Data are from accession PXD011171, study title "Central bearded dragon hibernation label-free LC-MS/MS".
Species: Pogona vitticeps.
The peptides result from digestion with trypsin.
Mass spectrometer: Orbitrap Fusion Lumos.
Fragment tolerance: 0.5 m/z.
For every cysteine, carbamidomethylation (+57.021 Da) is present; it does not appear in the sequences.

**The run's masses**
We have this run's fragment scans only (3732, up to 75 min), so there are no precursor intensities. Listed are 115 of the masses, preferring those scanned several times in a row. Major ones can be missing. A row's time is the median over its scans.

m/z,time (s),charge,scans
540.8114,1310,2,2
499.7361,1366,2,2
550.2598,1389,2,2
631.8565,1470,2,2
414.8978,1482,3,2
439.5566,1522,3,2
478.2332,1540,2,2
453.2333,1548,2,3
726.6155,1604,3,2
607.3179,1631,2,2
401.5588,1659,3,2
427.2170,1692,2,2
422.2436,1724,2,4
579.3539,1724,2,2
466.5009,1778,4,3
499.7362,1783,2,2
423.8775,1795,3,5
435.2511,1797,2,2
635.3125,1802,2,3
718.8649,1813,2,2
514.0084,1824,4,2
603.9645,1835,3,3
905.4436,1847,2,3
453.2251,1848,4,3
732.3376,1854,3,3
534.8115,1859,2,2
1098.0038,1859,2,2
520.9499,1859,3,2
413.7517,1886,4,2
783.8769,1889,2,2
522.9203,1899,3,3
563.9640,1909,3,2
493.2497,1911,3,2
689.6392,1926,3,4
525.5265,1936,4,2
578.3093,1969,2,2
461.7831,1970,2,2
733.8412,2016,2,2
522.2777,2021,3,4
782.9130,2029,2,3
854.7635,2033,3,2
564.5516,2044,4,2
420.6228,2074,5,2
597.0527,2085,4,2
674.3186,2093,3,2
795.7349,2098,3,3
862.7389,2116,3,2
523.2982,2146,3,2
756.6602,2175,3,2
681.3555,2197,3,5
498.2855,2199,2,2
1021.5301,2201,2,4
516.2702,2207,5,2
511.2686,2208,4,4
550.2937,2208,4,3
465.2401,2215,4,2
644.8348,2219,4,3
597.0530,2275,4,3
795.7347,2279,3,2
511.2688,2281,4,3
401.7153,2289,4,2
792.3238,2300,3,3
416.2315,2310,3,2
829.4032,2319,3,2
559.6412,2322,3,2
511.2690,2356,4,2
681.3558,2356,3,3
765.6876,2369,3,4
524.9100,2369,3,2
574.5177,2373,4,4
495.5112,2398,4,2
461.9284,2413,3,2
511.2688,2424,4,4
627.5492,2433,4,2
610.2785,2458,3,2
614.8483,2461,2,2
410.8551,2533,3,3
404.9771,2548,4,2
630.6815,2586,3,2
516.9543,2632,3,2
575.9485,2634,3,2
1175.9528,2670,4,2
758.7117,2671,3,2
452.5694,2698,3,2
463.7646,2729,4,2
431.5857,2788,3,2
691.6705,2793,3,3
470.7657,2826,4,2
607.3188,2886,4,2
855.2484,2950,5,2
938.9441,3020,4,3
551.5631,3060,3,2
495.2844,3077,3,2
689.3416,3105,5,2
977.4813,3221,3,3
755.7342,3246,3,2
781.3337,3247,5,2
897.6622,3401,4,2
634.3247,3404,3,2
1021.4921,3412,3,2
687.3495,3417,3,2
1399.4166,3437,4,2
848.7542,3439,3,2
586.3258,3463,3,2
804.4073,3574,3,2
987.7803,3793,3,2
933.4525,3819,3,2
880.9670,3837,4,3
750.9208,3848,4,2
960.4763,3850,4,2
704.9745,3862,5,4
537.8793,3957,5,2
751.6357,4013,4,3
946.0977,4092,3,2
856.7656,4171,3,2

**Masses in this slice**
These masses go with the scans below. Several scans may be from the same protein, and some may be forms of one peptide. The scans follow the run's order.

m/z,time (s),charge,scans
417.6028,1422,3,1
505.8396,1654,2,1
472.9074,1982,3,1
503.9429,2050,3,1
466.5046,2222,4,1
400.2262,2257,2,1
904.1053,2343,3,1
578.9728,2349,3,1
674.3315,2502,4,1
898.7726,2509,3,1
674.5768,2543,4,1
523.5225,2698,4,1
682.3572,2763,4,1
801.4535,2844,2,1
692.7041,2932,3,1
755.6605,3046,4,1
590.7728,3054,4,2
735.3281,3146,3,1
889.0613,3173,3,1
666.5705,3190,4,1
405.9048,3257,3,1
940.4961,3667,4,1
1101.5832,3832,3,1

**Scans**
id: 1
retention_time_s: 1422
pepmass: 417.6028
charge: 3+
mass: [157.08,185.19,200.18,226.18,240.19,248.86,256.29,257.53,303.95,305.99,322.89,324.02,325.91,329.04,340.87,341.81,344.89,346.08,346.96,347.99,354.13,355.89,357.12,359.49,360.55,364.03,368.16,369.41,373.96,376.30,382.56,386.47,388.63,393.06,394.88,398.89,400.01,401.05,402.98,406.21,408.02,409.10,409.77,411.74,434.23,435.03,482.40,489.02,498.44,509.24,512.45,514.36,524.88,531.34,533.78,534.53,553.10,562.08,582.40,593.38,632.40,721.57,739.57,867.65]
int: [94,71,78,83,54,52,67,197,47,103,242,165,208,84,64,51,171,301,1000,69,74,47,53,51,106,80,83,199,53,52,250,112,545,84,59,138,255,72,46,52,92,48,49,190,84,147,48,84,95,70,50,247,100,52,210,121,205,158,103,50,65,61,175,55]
Peptide: SPAKKPKPAAKK (0.99)
Peaks accounted for:
| m/z | ion |
|---|---|
| 388.63 | y11(3+) |
| 346.08 | y3 |
| 514.36 | y5 |
| 533.78 | y10(2+) |
| 553.10 | b11(2+) |
| 369.41 | b7(2+) |
| 411.74 | precursor-H2O(3+) |
| 739.57 | y7 |
| 582.40 | y11(2+) |
| 498.44 | y9(2+) |
| 157.08 | a2 |
| 434.23 | y8(2+) |
| 489.02 | b10(2+) |
| 185.19 | b2 |
| 256.29 | b3 |
| 867.65 | y8 |
| 512.45 | b5 |

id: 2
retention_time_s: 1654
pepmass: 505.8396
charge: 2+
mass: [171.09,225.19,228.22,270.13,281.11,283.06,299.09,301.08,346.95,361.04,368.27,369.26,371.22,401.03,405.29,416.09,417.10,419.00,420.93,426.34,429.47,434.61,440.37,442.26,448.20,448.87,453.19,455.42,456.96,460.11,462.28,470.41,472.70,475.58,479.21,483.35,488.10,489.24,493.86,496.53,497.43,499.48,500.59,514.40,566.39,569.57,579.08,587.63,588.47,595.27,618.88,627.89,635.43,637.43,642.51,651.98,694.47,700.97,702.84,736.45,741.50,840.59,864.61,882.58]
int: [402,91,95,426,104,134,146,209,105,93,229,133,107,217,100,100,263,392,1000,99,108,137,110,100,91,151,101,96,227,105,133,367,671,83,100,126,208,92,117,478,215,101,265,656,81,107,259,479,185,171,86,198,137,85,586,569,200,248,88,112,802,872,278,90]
Peptide: AVVVKPAAKK (0.99)
Peaks accounted for:
| m/z | ion |
|---|---|
| 420.93 | y8(2+) |
| 840.59 | y8 |
| 741.50 | y7 |
| 514.40 | y5 |
| 642.51 | y6 |
| 496.53 | precursor-H2O(2+) |
| 270.13 | b3 |
| 171.09 | b2 |
| 470.41 | y9(2+) |
| 864.61 | b9 |
| 369.26 | b4 |
| 736.45 | b8 |

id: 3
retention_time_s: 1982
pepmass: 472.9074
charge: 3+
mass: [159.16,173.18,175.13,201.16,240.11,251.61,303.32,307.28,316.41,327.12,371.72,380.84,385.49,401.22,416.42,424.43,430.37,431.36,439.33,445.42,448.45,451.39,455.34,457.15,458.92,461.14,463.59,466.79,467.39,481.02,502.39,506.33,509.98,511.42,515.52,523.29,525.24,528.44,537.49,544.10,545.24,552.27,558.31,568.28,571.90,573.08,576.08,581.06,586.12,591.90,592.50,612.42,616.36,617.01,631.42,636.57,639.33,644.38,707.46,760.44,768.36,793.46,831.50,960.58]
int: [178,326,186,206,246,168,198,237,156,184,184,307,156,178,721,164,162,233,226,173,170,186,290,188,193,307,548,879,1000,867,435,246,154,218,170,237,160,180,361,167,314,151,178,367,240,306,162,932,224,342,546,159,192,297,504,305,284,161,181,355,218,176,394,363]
Peptide: QQSLEAEEAKQR (0.99)
Peaks accounted for:
| m/z | ion |
|---|---|
| 581.06 | y10(2+) |
| 481.02 | y8(2+) |
| 416.42 | y7(2+) |
| 631.42 | y5 |
| 502.39 | y4 |
| 831.50 | y7 |
| 960.58 | y8 |
| 537.49 | y9(2+) |
| 760.44 | y6 |
| 380.84 | y6(2+) |
| 639.33 | b6-H2O |
| 240.11 | b2-NH3 |
| 431.36 | y3 |
| 439.33 | b4-H2O |
| 303.32 | y2 |
| 175.13 | y1 |
| 316.41 | y5(2+) |

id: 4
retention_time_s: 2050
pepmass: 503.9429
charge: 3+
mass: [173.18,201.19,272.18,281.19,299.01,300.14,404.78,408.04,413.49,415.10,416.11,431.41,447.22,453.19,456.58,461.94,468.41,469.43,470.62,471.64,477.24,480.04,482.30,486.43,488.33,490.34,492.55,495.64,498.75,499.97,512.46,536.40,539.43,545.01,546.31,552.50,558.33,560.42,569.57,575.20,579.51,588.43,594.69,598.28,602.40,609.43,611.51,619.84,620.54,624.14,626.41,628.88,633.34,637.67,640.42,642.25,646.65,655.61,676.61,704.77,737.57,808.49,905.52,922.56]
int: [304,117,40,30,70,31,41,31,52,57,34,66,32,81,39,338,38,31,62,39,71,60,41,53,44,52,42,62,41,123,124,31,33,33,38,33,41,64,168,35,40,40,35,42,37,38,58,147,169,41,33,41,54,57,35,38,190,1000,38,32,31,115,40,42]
Peptide: TVATNTPPSPGVGRR (0.99)
Peaks accounted for:
| m/z | ion |
|---|---|
| 655.61 | y13(2+) |
| 461.94 | y9(2+) |
| 173.18 | a2 |
| 646.65 | y13-H2O(2+) or y13-NH3(2+) |
| 569.57 | y11(2+) |
| 619.84 | y12(2+) |
| 512.46 | y10(2+) or b11(2+) |
| 201.19 | b2 |
| 808.49 | y8-NH3 |
| 453.19 | y9-H2O(2+) or y9-NH3(2+) |
| 922.56 | y9 |
| 272.18 | b3 |
| 588.43 | b6 |

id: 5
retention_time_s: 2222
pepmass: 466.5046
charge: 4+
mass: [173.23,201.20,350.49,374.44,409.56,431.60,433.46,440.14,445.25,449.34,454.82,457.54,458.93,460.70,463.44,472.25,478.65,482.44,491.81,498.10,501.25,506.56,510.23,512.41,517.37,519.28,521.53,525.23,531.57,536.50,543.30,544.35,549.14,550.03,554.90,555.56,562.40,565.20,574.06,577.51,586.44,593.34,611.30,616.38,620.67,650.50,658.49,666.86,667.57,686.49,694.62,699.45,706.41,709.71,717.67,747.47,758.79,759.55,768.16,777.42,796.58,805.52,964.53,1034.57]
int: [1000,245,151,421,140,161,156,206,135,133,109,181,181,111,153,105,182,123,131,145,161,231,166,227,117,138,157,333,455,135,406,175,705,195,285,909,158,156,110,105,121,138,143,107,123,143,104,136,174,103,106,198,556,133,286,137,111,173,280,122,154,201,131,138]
Peptide: SLAGTTGKIATYHESAKK (0.99)
Peaks accounted for:
| m/z | ion |
|---|---|
| 173.23 | a2 |
| 531.57 | y15(3+) or b6 |
| 717.67 | y13(2+) |
| 768.16 | y14(2+) |
| 201.20 | b2 |
| 699.45 | y6 |
| 562.40 | y5 |
| 433.46 | y4 |
| 796.58 | y15(2+) |
| 1034.57 | y9 |
| 666.86 | y12(2+) |
| 482.44 | y8(2+) |

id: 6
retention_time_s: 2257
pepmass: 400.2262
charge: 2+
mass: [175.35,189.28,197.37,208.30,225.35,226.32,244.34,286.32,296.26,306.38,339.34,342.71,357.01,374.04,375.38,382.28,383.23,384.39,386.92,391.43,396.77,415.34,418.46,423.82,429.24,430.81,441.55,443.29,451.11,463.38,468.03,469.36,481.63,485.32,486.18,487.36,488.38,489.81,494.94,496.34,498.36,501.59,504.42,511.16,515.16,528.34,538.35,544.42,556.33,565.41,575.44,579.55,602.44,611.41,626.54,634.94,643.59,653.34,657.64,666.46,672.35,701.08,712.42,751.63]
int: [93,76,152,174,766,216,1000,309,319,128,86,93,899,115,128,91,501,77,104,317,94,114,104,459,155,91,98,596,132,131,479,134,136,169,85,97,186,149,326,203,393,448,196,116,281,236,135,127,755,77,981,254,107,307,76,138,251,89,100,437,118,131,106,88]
Peptide: SHAFLPK (0.99)
Peaks accounted for:
| m/z | ion |
|---|---|
| 244.34 | y2 |
| 575.44 | y5 |
| 357.01 | y6(2+) |
| 556.33 | b5 |
| 443.29 | b4 |
| 296.26 | b3 |
| 391.43 | precursor-H2O(2+) |
| 504.42 | y4 |
| 538.35 | b5-H2O |
| 712.42 | y6 |
| 487.36 | y4-NH3 |
| 653.34 | b6 |
| 339.34 | y3-H2O |

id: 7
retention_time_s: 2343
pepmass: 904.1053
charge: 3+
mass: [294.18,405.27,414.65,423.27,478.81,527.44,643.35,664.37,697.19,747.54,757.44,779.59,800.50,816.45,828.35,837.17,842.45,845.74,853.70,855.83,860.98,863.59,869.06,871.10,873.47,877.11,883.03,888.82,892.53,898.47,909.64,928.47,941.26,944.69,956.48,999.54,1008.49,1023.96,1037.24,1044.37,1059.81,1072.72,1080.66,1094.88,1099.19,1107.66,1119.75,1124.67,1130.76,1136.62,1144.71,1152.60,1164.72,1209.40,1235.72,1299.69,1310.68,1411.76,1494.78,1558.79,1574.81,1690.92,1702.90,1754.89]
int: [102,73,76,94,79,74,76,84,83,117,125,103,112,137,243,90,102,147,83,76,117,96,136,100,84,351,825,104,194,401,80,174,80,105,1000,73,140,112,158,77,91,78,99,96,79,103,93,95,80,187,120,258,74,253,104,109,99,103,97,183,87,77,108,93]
Peptide: LREDENAQPVGTTYQKTDAAVEM[Oxidation]K (0.99)
Peaks accounted for:
| m/z | ion |
|---|---|
| 956.48 | b8 |
| 898.47 | precursor-H2O(3+) |
| 1152.60 | b10 |
| 1209.40 | b22(2+) |
| 828.35 | b7 |
| 1136.62 | y10 |
| 1558.79 | y14 |
| 928.47 | a8 |
| 1008.49 | y9 |
| 869.06 | y16-H2O(2+) |
| 757.44 | b6 |
| 1144.71 | b21(2+) |
| 1023.96 | b18(2+) |
| 1299.69 | y11 |
| 1702.90 | b15 |
| 1411.76 | b13 |
| 294.18 | y2 |
| 1310.68 | b12 |
| 1094.88 | b20(2+) |
| 423.27 | y3 |
| 1754.89 | y16 |
| 1059.81 | b19(2+) |
| 1574.81 | b14 |
| 664.37 | y6 |
| 478.81 | b8(2+) |
| 1099.19 | y20(2+) |
| 855.83 | b23(3+) |
| 414.65 | b7(2+) |
| 643.35 | b5 |
| 527.44 | b9(2+) |
| 405.27 | y3-H2O |

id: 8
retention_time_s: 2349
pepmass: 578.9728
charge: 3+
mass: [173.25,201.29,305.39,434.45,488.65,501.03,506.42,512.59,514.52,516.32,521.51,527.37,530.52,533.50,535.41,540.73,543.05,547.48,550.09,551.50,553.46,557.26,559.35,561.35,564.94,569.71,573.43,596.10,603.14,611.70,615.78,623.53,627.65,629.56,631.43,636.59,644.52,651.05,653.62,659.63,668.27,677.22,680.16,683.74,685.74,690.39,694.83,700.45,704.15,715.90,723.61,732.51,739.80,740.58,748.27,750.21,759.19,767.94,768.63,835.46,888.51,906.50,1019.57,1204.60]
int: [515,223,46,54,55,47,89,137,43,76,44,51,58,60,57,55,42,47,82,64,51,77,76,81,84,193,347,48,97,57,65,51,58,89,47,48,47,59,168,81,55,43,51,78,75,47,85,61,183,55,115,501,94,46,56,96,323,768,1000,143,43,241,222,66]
Compared with scan 5, this peptide measures about 128.09 Da lighter. Recurring here: that scan's b2. Moved by the same mass, divided by the ion's charge: that scan's y4 to 305.39 (y3 here), y5 to 434.45 (y4 here), y9 to 906.50 (y8 here), y12(2+) to 603.14 (y11(2+) here), y13(2+) to 653.62 (y12(2+) here).
Peptide: SLAGTTGKIATYHESAK (0.99)
Peaks accounted for:
| m/z | ion |
|---|---|
| 767.94 | y15(2+) |
| 173.25 | a2 |
| 732.51 | y14(2+) |
| 573.43 | precursor-H2O(3+) |
| 759.19 | b15(2+) or y15-H2O(2+) |
| 906.50 | y8 |
| 201.29 | b2 |
| 1019.57 | y9 |
| 704.15 | y13(2+) |
| 653.62 | y12(2+) |
| 835.46 | y7 |
| 512.59 | y15(3+) |
| 723.61 | y14-H2O(2+) |
| 603.14 | y11(2+) |
| 694.83 | y13-H2O(2+) |
| 550.09 | y16(3+) |
| 1204.60 | y11 |
| 715.90 | b14(2+) |
| 434.45 | y4 |
| 305.39 | y3 |
| 888.51 | y8-H2O |

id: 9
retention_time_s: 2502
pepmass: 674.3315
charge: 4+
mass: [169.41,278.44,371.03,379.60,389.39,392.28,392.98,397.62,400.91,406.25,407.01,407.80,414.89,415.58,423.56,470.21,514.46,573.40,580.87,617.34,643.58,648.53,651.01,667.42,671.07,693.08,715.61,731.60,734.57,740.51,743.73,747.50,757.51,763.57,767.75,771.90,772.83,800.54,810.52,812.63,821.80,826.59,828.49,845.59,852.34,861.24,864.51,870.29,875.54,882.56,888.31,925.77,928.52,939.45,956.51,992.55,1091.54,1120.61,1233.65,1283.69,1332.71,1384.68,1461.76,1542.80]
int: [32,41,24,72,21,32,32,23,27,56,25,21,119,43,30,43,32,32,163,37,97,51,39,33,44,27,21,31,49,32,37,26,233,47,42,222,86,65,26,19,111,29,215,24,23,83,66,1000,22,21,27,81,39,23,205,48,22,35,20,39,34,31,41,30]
Compared with scan 7, this peptide measures about 16.00 Da lighter. Recurring here: scan 7's b5, b6, b7, b7(2+) and b8. Shifted by that mass: scan 7's y2 to 278.44, y6 to 648.53, y9 to 992.55, y10 to 1120.61, y11 to 1283.69.
Peptide: LREDENAQPVGTTYQKTDAAVEMK (0.99)
Peaks accounted for:
| m/z | ion |
|---|---|
| 870.29 | y16(2+) |
| 757.51 | b6 |
| 771.90 | y14(2+) |
| 828.49 | b7 |
| 956.51 | b8 |
| 414.89 | b7(2+) |
| 821.80 | y15(2+) |
| 643.58 | b5 |
| 861.24 | y16-H2O(2+) or y23(3+) |
| 864.51 | y8 |
| 648.53 | y6 |
| 992.55 | y9 |
| 278.44 | y2 |
| 1283.69 | y11 |
| 743.73 | y13(2+) |
| 1120.61 | y10 |
| 514.46 | b4 |
| 740.51 | b6-NH3 |
| 1384.68 | y12 |
| 1542.80 | y14 |
| 693.08 | y12(2+) |
| 810.52 | b7-H2O |
| 852.34 | b15(2+) |
| 389.39 | y3-H2O |

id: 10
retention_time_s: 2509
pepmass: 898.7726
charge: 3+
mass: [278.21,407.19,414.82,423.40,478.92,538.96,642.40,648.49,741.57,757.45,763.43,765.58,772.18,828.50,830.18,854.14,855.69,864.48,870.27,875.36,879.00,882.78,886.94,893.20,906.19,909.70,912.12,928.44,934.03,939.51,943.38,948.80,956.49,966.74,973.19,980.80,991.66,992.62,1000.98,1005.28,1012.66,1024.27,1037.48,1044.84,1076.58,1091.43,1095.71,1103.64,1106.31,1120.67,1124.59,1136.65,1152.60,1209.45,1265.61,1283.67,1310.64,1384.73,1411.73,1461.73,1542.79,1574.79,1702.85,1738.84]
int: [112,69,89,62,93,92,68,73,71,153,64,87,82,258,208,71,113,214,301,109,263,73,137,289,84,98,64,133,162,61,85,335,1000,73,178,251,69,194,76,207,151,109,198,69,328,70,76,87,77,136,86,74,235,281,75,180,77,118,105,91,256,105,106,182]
The same neutral mass as scan 9, in a different charge state and at about the same time. Shared peaks include that scan's y8, y9, y10, y11, y12, y14, y14(2+) and y16(2+).
Peptide: LREDENAQPVGTTYQKTDAAVEMK (0.99)
Peaks accounted for:
| m/z | ion |
|---|---|
| 956.49 | b8 |
| 870.27 | y16(2+) |
| 893.20 | precursor-H2O(3+) |
| 1209.45 | b22(2+) or b11 |
| 828.50 | b7 |
| 1542.79 | y14 |
| 1152.60 | b10 |
| 864.48 | y8 |
| 992.62 | y9 |
| 1738.84 | y16 |
| 1283.67 | y11 |
| 934.03 | y17(2+) |
| 757.45 | b6 |
| 1120.67 | y10 |
| 928.44 | a8 |
| 1384.73 | y12 |
| 278.21 | y2 |
| 1024.27 | b18(2+) |
| 1702.85 | b15 |
| 1574.79 | b14 |
| 1411.73 | b13 |
| 478.92 | b8(2+) |
| 414.82 | b7(2+) |
| 1103.64 | y10-NH3 |
| 1124.59 | a10 |
| 772.18 | y14(2+) |
| 1310.64 | b12 |
| 648.49 | y6 |
| 966.74 | b17(2+) |
| 1091.43 | y20(2+) |
| 407.19 | y3 |
| 642.40 | y11(2+) |
| 763.43 | y7 |
| 939.51 | b8-NH3 |

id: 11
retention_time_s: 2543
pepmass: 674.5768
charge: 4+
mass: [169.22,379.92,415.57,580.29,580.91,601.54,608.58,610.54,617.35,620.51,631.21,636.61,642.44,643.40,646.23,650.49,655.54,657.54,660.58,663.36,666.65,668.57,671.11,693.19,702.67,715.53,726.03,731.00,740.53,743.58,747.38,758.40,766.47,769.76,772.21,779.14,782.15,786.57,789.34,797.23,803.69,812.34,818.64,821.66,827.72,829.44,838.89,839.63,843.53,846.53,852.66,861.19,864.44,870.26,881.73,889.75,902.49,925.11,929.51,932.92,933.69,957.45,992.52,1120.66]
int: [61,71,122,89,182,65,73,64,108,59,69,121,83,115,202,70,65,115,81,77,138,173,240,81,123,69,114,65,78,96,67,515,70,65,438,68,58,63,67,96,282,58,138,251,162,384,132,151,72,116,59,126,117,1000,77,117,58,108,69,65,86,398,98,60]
Against scan 9, the neutral mass is about 0.98 Da heavier. Shared peaks include that scan's y8, y9, y10, y12(2+), y13(2+), y14(2+), y15(2+) and y16(2+).
Peptide: LREDEN[Deamidated]AQPVGTTYQKTDAAVEMK (0.95)
Peaks accounted for:
| m/z | ion |
|---|---|
| 870.26 | y16(2+) |
| 758.40 | b6 |
| 772.21 | y14(2+) |
| 957.45 | b8 |
| 829.44 | b7 |
| 821.66 | y15(2+) |
| 415.57 | b7(2+) |
| 864.44 | y8 |
| 846.53 | y8-H2O |
| 643.40 | b5 |
| 925.11 | y17-H2O(2+) |
| 992.52 | y9 |
| 743.58 | y13(2+) |
| 642.44 | y11(2+) |
| 693.19 | y12(2+) |
| 843.53 | b15-H2O(2+) |
| 379.92 | b6(2+) |
| 929.51 | a8 |
| 1120.66 | y10 |
| 852.66 | b15(2+) |

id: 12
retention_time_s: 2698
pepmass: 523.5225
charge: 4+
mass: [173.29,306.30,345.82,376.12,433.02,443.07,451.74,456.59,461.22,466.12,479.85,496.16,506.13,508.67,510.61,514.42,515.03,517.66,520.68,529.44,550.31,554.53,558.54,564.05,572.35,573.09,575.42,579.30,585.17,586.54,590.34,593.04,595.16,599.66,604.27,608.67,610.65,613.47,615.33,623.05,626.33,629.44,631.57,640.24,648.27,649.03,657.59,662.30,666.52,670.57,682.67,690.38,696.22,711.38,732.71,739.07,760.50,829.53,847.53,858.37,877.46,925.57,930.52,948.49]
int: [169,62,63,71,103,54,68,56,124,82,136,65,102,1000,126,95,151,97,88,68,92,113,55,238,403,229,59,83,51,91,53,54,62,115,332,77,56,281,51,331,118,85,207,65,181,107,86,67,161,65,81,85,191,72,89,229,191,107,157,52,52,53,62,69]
Peptide: TIRLEFSTQGGPNRSSNAR (0.90)
Peaks accounted for:
| m/z | ion |
|---|---|
| 508.67 | y10(2+) |
| 572.35 | y11(2+) |
| 623.05 | y12(2+) |
| 613.47 | b5 |
| 760.50 | b6 |
| 666.52 | y13(2+) |
| 847.53 | b7 |
| 479.85 | y9(2+) |
| 829.53 | b7-H2O |
| 690.38 | y6 |
| 948.49 | b8 |
| 345.82 | y6(2+) |

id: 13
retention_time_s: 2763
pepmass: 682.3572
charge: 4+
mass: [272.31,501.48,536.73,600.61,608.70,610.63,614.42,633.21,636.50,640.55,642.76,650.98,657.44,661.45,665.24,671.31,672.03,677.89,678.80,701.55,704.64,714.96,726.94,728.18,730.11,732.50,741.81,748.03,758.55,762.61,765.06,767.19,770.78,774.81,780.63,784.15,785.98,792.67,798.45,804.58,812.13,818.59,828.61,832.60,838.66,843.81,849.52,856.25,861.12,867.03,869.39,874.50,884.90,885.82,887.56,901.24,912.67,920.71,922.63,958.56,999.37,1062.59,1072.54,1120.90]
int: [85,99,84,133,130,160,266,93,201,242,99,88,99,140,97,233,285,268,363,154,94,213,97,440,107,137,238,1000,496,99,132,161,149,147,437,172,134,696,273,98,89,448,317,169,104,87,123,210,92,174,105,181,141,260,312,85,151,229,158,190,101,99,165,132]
Peptide: no peptide assigned

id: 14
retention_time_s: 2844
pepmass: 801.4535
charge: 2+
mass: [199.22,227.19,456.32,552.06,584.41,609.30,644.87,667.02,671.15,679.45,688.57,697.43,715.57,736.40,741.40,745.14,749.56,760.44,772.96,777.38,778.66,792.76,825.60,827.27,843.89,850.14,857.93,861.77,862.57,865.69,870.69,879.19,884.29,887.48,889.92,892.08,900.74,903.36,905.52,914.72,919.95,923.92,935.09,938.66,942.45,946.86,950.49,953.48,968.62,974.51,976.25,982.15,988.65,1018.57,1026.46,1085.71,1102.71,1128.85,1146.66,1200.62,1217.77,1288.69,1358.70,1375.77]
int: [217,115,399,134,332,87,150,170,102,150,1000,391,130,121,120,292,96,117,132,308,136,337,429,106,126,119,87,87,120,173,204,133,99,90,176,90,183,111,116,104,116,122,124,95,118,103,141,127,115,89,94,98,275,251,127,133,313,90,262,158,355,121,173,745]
Peptide: IISADNYKIQPAIR (0.99)
Peaks accounted for:
| m/z | ion |
|---|---|
| 688.57 | y12(2+) |
| 1375.77 | y12 |
| 825.60 | y7 |
| 456.32 | y4 |
| 697.43 | y6 |
| 1217.77 | y10 |
| 792.76 | precursor-H2O(2+) |
| 584.41 | y5 |
| 1102.71 | y9 |
| 777.38 | b7 |
| 745.14 | y13(2+) |
| 988.65 | y8 |
| 1146.66 | b10 |
| 1018.57 | b9 |
| 199.22 | a2 |
| 1358.70 | y12-NH3 |
| 644.87 | y11(2+) |
| 679.45 | y6-H2O |
| 552.06 | y9(2+) |
| 1288.69 | y11 |
| 760.44 | b7-NH3 |
| 905.52 | b8 |
| 227.19 | b2 |
| 887.48 | b8-H2O |

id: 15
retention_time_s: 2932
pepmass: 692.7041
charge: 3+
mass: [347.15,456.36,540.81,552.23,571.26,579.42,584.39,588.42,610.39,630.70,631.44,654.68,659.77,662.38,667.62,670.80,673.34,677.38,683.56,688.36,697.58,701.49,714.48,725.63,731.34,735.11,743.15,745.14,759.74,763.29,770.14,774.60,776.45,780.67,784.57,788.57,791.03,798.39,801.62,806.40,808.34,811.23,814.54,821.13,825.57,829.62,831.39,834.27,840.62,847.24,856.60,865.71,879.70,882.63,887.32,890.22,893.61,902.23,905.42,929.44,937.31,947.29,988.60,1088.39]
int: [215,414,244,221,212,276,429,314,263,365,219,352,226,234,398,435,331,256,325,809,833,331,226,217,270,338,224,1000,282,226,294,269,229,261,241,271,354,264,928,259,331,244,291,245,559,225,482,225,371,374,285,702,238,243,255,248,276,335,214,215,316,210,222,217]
Compared with scan 14, the neutral mass is about 474.20 Da heavier. The peaks in common include that scan's y4, y5, y6, y7, y8, y9(2+), y12(2+) and y13(2+). Moved by the same mass: that scan's b2 to 701.49 (b6 here).
Peptide: DACKIISADNYKIQPAIR (0.99)
Peaks accounted for:
| m/z | ion |
|---|---|
| 745.14 | y13(2+) |
| 801.62 | y14(2+) |
| 697.58 | y6 |
| 688.36 | y12(2+) |
| 865.71 | y15(2+) |
| 825.57 | y7 |
| 584.39 | y5 |
| 456.36 | y4 |
| 654.68 | y17(3+) |
| 701.49 | b6 |
| 588.42 | b5 |
| 788.57 | b7 |
| 811.23 | b14(2+) |
| 988.60 | y8 |
| 552.23 | y9(2+) |
| 347.15 | b3 |

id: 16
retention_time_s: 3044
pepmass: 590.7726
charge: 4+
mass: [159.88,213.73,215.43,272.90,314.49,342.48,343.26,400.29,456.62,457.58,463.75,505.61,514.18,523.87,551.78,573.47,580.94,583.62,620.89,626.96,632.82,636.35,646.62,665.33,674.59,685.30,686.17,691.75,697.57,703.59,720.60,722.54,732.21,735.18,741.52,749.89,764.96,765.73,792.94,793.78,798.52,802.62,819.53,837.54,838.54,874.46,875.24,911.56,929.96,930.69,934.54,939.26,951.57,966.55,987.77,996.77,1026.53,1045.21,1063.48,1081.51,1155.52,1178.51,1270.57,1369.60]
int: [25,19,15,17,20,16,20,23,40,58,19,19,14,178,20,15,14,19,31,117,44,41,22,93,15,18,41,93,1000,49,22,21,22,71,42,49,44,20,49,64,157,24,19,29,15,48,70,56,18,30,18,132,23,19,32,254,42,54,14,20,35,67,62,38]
Peptide: SAIPDEYSKVDEDLGDYCKR (0.99)
Peaks accounted for:
| m/z | ion |
|---|---|
| 996.77 | y16(2+) |
| 798.52 | y6 |
| 939.26 | y15(2+) |
| 626.96 | y10-H2O(2+) |
| 1270.57 | y10 |
| 911.56 | y7 |
| 1045.21 | y17(2+) |
| 792.94 | y13(2+) |
| 874.46 | y14(2+) |
| 1026.53 | y8 |
| 741.52 | y5 |
| 1369.60 | y11 |
| 1155.52 | y9 |

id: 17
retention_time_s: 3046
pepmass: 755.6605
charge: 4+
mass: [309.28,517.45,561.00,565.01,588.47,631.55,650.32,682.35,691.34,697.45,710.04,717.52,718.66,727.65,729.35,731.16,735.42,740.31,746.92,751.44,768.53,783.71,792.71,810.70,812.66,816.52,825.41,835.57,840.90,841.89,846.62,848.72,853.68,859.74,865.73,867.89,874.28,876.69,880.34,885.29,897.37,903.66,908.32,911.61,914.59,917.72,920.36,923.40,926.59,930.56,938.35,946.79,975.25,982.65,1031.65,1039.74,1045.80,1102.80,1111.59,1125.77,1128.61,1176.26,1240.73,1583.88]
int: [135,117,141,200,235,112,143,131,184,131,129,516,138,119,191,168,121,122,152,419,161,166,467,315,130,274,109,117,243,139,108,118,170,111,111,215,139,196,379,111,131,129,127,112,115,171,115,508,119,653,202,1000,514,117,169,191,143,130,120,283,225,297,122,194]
Peptide: NVVKGEKVKPVFEEPPNPTNVEATLQR (0.90)
Peaks accounted for:
| m/z | ion |
|---|---|
| 946.79 | b17(2+) |
| 930.56 | y8 |
| 717.52 | y6 |
| 792.71 | b14(2+) |
| 751.44 | precursor-H2O(4+) |
| 816.52 | y7 |
| 588.47 | y5 |
| 1128.61 | y10 |
| 565.01 | y10(2+) |
| 1583.88 | b14 |
| 1031.65 | y9 |
| 783.71 | y14(2+) or b14-H2O(2+) |
| 1045.80 | b19(2+) |
| 718.66 | y6 13C |
| 1102.80 | b20(2+) |
| 710.04 | y13-H2O(2+) |
| 1111.59 | y10-NH3 |
| 517.45 | y4 |
| 982.65 | b9 |

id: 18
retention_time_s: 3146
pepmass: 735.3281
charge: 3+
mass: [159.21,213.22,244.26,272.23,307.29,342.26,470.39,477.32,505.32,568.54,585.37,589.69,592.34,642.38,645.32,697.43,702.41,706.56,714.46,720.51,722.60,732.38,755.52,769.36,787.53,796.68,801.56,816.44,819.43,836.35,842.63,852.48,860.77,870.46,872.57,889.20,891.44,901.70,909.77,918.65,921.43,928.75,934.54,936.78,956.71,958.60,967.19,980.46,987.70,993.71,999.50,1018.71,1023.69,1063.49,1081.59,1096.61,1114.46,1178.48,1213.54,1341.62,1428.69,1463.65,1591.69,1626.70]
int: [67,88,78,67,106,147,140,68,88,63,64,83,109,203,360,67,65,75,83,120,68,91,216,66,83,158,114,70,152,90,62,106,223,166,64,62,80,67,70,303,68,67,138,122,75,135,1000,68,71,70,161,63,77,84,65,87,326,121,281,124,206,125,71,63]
Compared with scan 16, this peptide measures about 156.10 Da lighter. Moved by the same mass: scan 16's y6 to 642.38 (y5 here), y7 to 755.52 (y6 here), y8 to 870.46 (y7 here), y9 to 999.50 (y8 here), y10 to 1114.46 (y9 here).
Peptide: SAIPDEYSKVDEDLGDYCK (0.99)
Peaks accounted for:
| m/z | ion |
|---|---|
| 967.19 | y16(2+) |
| 645.32 | y16(3+) |
| 1114.46 | y9 |
| 918.65 | y15(2+) |
| 1213.54 | y10 |
| 860.77 | y14(2+) |
| 755.52 | y6 |
| 1428.69 | y12 |
| 642.38 | y5 |
| 870.46 | y7 |
| 999.50 | y8 |
| 796.68 | y13(2+) |
| 470.39 | y3 |
| 1341.62 | y11 |
| 801.56 | b15-H2O(2+) |
| 307.29 | y2 |
| 787.53 | y13-H2O(2+) |
| 244.26 | a3 |
| 1023.69 | y17(2+) |
| 1591.69 | y13 |
| 272.23 | b3 |
| 159.21 | b2 |

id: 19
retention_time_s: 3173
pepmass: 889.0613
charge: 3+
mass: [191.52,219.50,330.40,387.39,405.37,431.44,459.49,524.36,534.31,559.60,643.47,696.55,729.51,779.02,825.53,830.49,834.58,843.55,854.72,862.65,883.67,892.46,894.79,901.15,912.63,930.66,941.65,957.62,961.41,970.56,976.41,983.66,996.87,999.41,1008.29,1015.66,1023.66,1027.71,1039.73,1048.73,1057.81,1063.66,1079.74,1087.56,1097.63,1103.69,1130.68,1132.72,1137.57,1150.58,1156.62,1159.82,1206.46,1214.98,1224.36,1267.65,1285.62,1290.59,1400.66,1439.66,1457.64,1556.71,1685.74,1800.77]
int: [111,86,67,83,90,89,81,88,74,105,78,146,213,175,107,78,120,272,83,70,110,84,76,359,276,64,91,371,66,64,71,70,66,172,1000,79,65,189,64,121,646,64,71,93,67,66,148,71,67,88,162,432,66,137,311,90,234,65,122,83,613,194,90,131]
Peptide: SMEGFVTLDEVGDEEDSEHQKQR (0.99)
Peaks accounted for:
| m/z | ion |
|---|---|
| 1008.29 | y17(2+) |
| 1057.81 | y18(2+) |
| 1457.64 | y12 |
| 1159.82 | y20(2+) |
| 957.62 | y16(2+) |
| 901.15 | y15(2+) |
| 1224.36 | y21(2+) |
| 912.63 | y7 |
| 843.55 | y14(2+) |
| 1285.62 | y10 |
| 729.51 | y12(2+) |
| 1556.71 | y13 |
| 1027.71 | y8 |
| 779.02 | y13(2+) |
| 1156.62 | y9 |
| 696.55 | y5 |
| 1800.77 | y15 |
| 1400.66 | y11 |
| 1048.73 | y18-H2O(2+) |
| 834.58 | y14-H2O(2+) |
| 825.53 | y6 |
| 1267.65 | y10-H2O |
| 1685.74 | y14 |
| 431.44 | y3 |
| 524.36 | a5 |
| 1150.58 | y20-H2O(2+) |
| 1439.66 | y12-H2O |
| 643.47 | y10(2+) |
| 534.31 | b5-H2O |
| 976.41 | b18-H2O(2+) |

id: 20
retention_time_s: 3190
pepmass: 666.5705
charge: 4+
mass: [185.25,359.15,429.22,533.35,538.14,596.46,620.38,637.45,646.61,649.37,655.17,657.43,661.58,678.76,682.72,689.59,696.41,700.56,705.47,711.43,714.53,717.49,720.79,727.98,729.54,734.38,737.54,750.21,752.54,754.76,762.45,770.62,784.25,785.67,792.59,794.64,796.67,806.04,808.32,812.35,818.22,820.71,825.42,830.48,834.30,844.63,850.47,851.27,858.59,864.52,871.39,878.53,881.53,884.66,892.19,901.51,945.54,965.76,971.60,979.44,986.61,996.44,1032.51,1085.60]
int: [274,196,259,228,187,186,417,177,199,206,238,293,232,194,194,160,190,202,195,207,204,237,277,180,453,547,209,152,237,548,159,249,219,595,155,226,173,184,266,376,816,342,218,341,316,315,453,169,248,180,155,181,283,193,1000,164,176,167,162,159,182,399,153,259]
Peptide: IVTDRDTGSSKGFGFVDFNSAEDAK (0.99)
Peaks accounted for:
| m/z | ion |
|---|---|
| 892.19 | b17(2+) |
| 734.38 | y7 |
| 620.38 | y6 |
| 996.44 | y9 |
| 834.30 | b16(2+) |
| 881.53 | y8 |
| 185.25 | a2 |
| 429.22 | b4 |
| 858.59 | b8 |
| 752.54 | y14(2+) |
| 533.35 | y5 |
| 711.43 | b14(2+) or b20(3+) |
| 700.56 | b6 |
| 864.52 | y8-NH3 |
| 945.54 | b9 |
| 965.76 | b18(2+) |
| 979.44 | y9-NH3 |
| 1032.51 | b10 |

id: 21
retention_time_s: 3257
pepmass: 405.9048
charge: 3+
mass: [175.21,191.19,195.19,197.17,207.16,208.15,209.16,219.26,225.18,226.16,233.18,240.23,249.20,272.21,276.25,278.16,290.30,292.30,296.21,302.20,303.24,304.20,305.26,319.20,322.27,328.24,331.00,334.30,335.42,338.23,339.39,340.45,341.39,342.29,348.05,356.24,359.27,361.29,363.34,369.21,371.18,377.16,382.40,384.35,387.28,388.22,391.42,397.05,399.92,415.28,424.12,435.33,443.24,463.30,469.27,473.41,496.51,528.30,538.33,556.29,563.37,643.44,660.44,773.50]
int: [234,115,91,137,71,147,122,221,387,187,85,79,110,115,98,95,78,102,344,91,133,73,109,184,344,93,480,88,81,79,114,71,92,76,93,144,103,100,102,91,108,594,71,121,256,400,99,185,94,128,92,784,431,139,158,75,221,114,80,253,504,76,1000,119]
Compared with scan 6, the neutral mass is about 416.25 Da heavier. Shared peaks include scan 6's b3, b4 and b5. Moved by the same mass: scan 6's y2 to 660.44 (y5 here).
Peptide: SHAFLPKIFR (0.99)
Peaks accounted for:
| m/z | ion |
|---|---|
| 660.44 | y5 |
| 435.33 | y3 |
| 377.16 | y9(3+) |
| 563.37 | y4 |
| 331.00 | y5(2+) |
| 443.24 | b4 |
| 225.18 | b2 |
| 296.21 | b3 |
| 322.27 | y2 |
| 387.28 | y6(2+) |
| 556.29 | b5 |
| 175.21 | y1 |
| 496.51 | y8(2+) |
| 197.17 | a2 |
| 415.28 | a4 |
| 773.50 | y6 |
| 305.26 | y2-NH3 |
| 391.42 | b7(2+) |
| 278.16 | b3-H2O |
| 538.33 | b5-H2O |
| 643.44 | y5-NH3 |
| 207.16 | b2-H2O |
| 382.40 | b7-H2O(2+) |

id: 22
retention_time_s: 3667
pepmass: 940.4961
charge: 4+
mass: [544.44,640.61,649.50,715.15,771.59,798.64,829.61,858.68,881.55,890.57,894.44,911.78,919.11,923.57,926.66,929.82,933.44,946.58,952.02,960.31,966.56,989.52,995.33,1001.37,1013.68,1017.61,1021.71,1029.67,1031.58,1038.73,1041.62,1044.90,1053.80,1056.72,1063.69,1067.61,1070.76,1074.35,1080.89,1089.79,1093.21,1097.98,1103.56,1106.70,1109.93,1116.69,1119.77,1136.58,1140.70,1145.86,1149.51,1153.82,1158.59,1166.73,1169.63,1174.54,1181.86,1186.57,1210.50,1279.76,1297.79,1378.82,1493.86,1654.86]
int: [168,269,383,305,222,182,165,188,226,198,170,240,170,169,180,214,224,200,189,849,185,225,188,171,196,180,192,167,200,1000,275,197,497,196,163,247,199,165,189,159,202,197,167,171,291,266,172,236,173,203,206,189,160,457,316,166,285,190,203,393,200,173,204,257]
Peptide: TAGARVELNEQQMLLWPNDVDVLQPAVNLPKGSR (0.99)
Peaks accounted for:
| m/z | ion |
|---|---|
| 1038.73 | y10 |
| 960.31 | y18(2+) |
| 1166.73 | y11 |
| 1279.76 | y12 |
| 649.50 | b12(2+) |
| 1169.63 | b11 |
| 715.15 | b13(2+) |
| 1109.93 | y20(2+) |
| 1041.62 | b10 |
| 1654.86 | b15 |
| 911.78 | y17(2+) |
| 771.59 | y7 or b14(2+) |
| 1493.86 | y14 |
| 798.64 | b8 |
| 1017.61 | b18-H2O(2+) |
| 1378.82 | y13 |
| 923.57 | y9-H2O |
| 544.44 | y5 |

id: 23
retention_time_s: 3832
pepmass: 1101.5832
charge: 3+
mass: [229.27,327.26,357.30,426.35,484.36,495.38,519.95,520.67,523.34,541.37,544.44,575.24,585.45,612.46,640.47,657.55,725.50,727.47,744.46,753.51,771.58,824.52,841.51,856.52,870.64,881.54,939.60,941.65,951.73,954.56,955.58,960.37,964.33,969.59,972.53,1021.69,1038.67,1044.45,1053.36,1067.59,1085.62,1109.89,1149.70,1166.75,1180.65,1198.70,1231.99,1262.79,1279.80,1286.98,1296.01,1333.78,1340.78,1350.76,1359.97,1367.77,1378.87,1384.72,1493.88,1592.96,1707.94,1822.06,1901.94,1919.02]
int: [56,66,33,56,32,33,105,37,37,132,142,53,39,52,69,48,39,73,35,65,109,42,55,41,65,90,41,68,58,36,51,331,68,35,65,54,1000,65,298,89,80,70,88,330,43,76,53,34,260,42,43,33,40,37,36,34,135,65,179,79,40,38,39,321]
Against scan 22, this peptide measures about 456.23 Da lighter. Shared peaks include scan 22's y5, y10, y11, y12, y13, y14, y18(2+) and y20(2+). Moved by the same mass: scan 22's b10 to 585.45 (b5 here), b15 to 1198.70 (b10 here).
Peptide: VELNEQQMLLWPNDVDVLQPAVNLPKGSR (0.99)
Peaks accounted for:
| m/z | ion |
|---|---|
| 1038.67 | y10 |
| 960.37 | y18(2+) |
| 1166.75 | y11 |
| 1919.02 | y18 |
| 1053.36 | y19(2+) |
| 1279.80 | y12 |
| 1493.88 | y14 |
| 544.44 | y5 |
| 1378.87 | y13 |
| 771.58 | y7 |
| 519.95 | y10(2+) |
| 1067.59 | b9-H2O |
| 1149.70 | y11-NH3 |
| 1085.62 | b9 |
| 1592.96 | y15 |
| 1198.70 | b10 |
| 1109.89 | y20(2+) |
| 941.65 | y9 |
| 870.64 | y8 |
| 1384.72 | b11 |
| 972.53 | b8 |
| 753.51 | y7-H2O |
| 229.27 | b2 |
| 841.51 | b7 |
| 1021.69 | y10-NH3 |
| 1231.99 | y22(2+) |
| 955.58 | b8-NH3 |
| 657.55 | y6 |
| 1180.65 | b10-H2O |
| 1296.01 | y23(2+) |
| 824.52 | b7-NH3 |
| 1707.94 | y16 |
| 585.45 | b5 |
| 1822.06 | y17 |
| 1350.76 | y24-H2O(2+) |
| 1359.97 | y24(2+) |
| 1262.79 | y12-NH3 |
| 1367.77 | b11-NH3 |

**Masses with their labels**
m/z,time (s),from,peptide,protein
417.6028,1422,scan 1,SPAKKPKPAAKK,H1-0
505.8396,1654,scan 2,AVVVKPAAKK,NCL
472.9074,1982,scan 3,QQSLEAEEAKQR,DBN1
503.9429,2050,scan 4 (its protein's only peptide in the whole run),TVATNTPPSPGVGRR,TNS1 (rests on one peptide)
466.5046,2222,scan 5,SLAGTTGKIATYHESAKK,AMER2
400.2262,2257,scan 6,SHAFLPK,CNP
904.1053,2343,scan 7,LREDENAQPVGTTYQKTDAAVEM[Oxidation]K,DBN1
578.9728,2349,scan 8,SLAGTTGKIATYHESAK,AMER2
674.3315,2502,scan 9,LREDENAQPVGTTYQKTDAAVEMK,DBN1
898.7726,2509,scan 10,LREDENAQPVGTTYQKTDAAVEMK,DBN1
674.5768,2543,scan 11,LREDEN[Deamidated]AQPVGTTYQKTDAAVEMK,DBN1
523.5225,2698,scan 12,TIRLEFSTQGGPNRSSNAR,NCL
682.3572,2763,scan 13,not assigned,-
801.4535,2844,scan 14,IISADNYKIQPAIR,CNP
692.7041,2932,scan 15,DACKIISADNYKIQPAIR,CNP
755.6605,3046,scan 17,NVVKGEKVKPVFEEPPNPTNVEATLQR,Tropomodulin-2 (A0A6J0TB30)
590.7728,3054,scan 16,SAIPDEYSKVDEDLGDYCKR,CNP
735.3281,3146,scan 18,SAIPDEYSKVDEDLGDYCK,CNP
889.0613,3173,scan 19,SMEGFVTLDEVGDEEDSEHQKQR,MATR3
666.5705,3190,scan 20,IVTDRDTGSSKGFGFVDFNSAEDAK,NCL
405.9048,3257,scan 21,SHAFLPKIFR,CNP
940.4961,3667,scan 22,TAGARVELNEQQMLLWPNDVDVLQPAVNLPKGSR,CNP
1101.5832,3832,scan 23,VELNEQQMLLWPNDVDVLQPAVNLPKGSR,CNP

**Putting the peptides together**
- Scans 2, 12 and 20: 3 peptides of Nucleolin (NCL, A0A6J0V1U9). These scans cover residues 203-212, 530-548 and 584-608 of its 695 residues.
- Scans 3, 7, 9, 10 and 11: 2 peptides of Drebrin isoform X1 (DBN1, A0ABM5FKS5). These scans cover residues 150-173 and 239-250 of its 718 residues.
- Scans 5 and 8: 2 peptides of APC membrane recruitment protein 2 (AMER2, A0ABM5FWN8). These scans cover residues 584-601 of its 601 residues.
- Scans 6, 14, 15, 16, 18, 21, 22 and 23: 8 peptides of 2',3'-cyclic-nucleotide 3'-phosphodiesterase (CNP, A0A6J0V362). These scans cover residues 51-60, 117-154 and 337-370 of its 464 residues.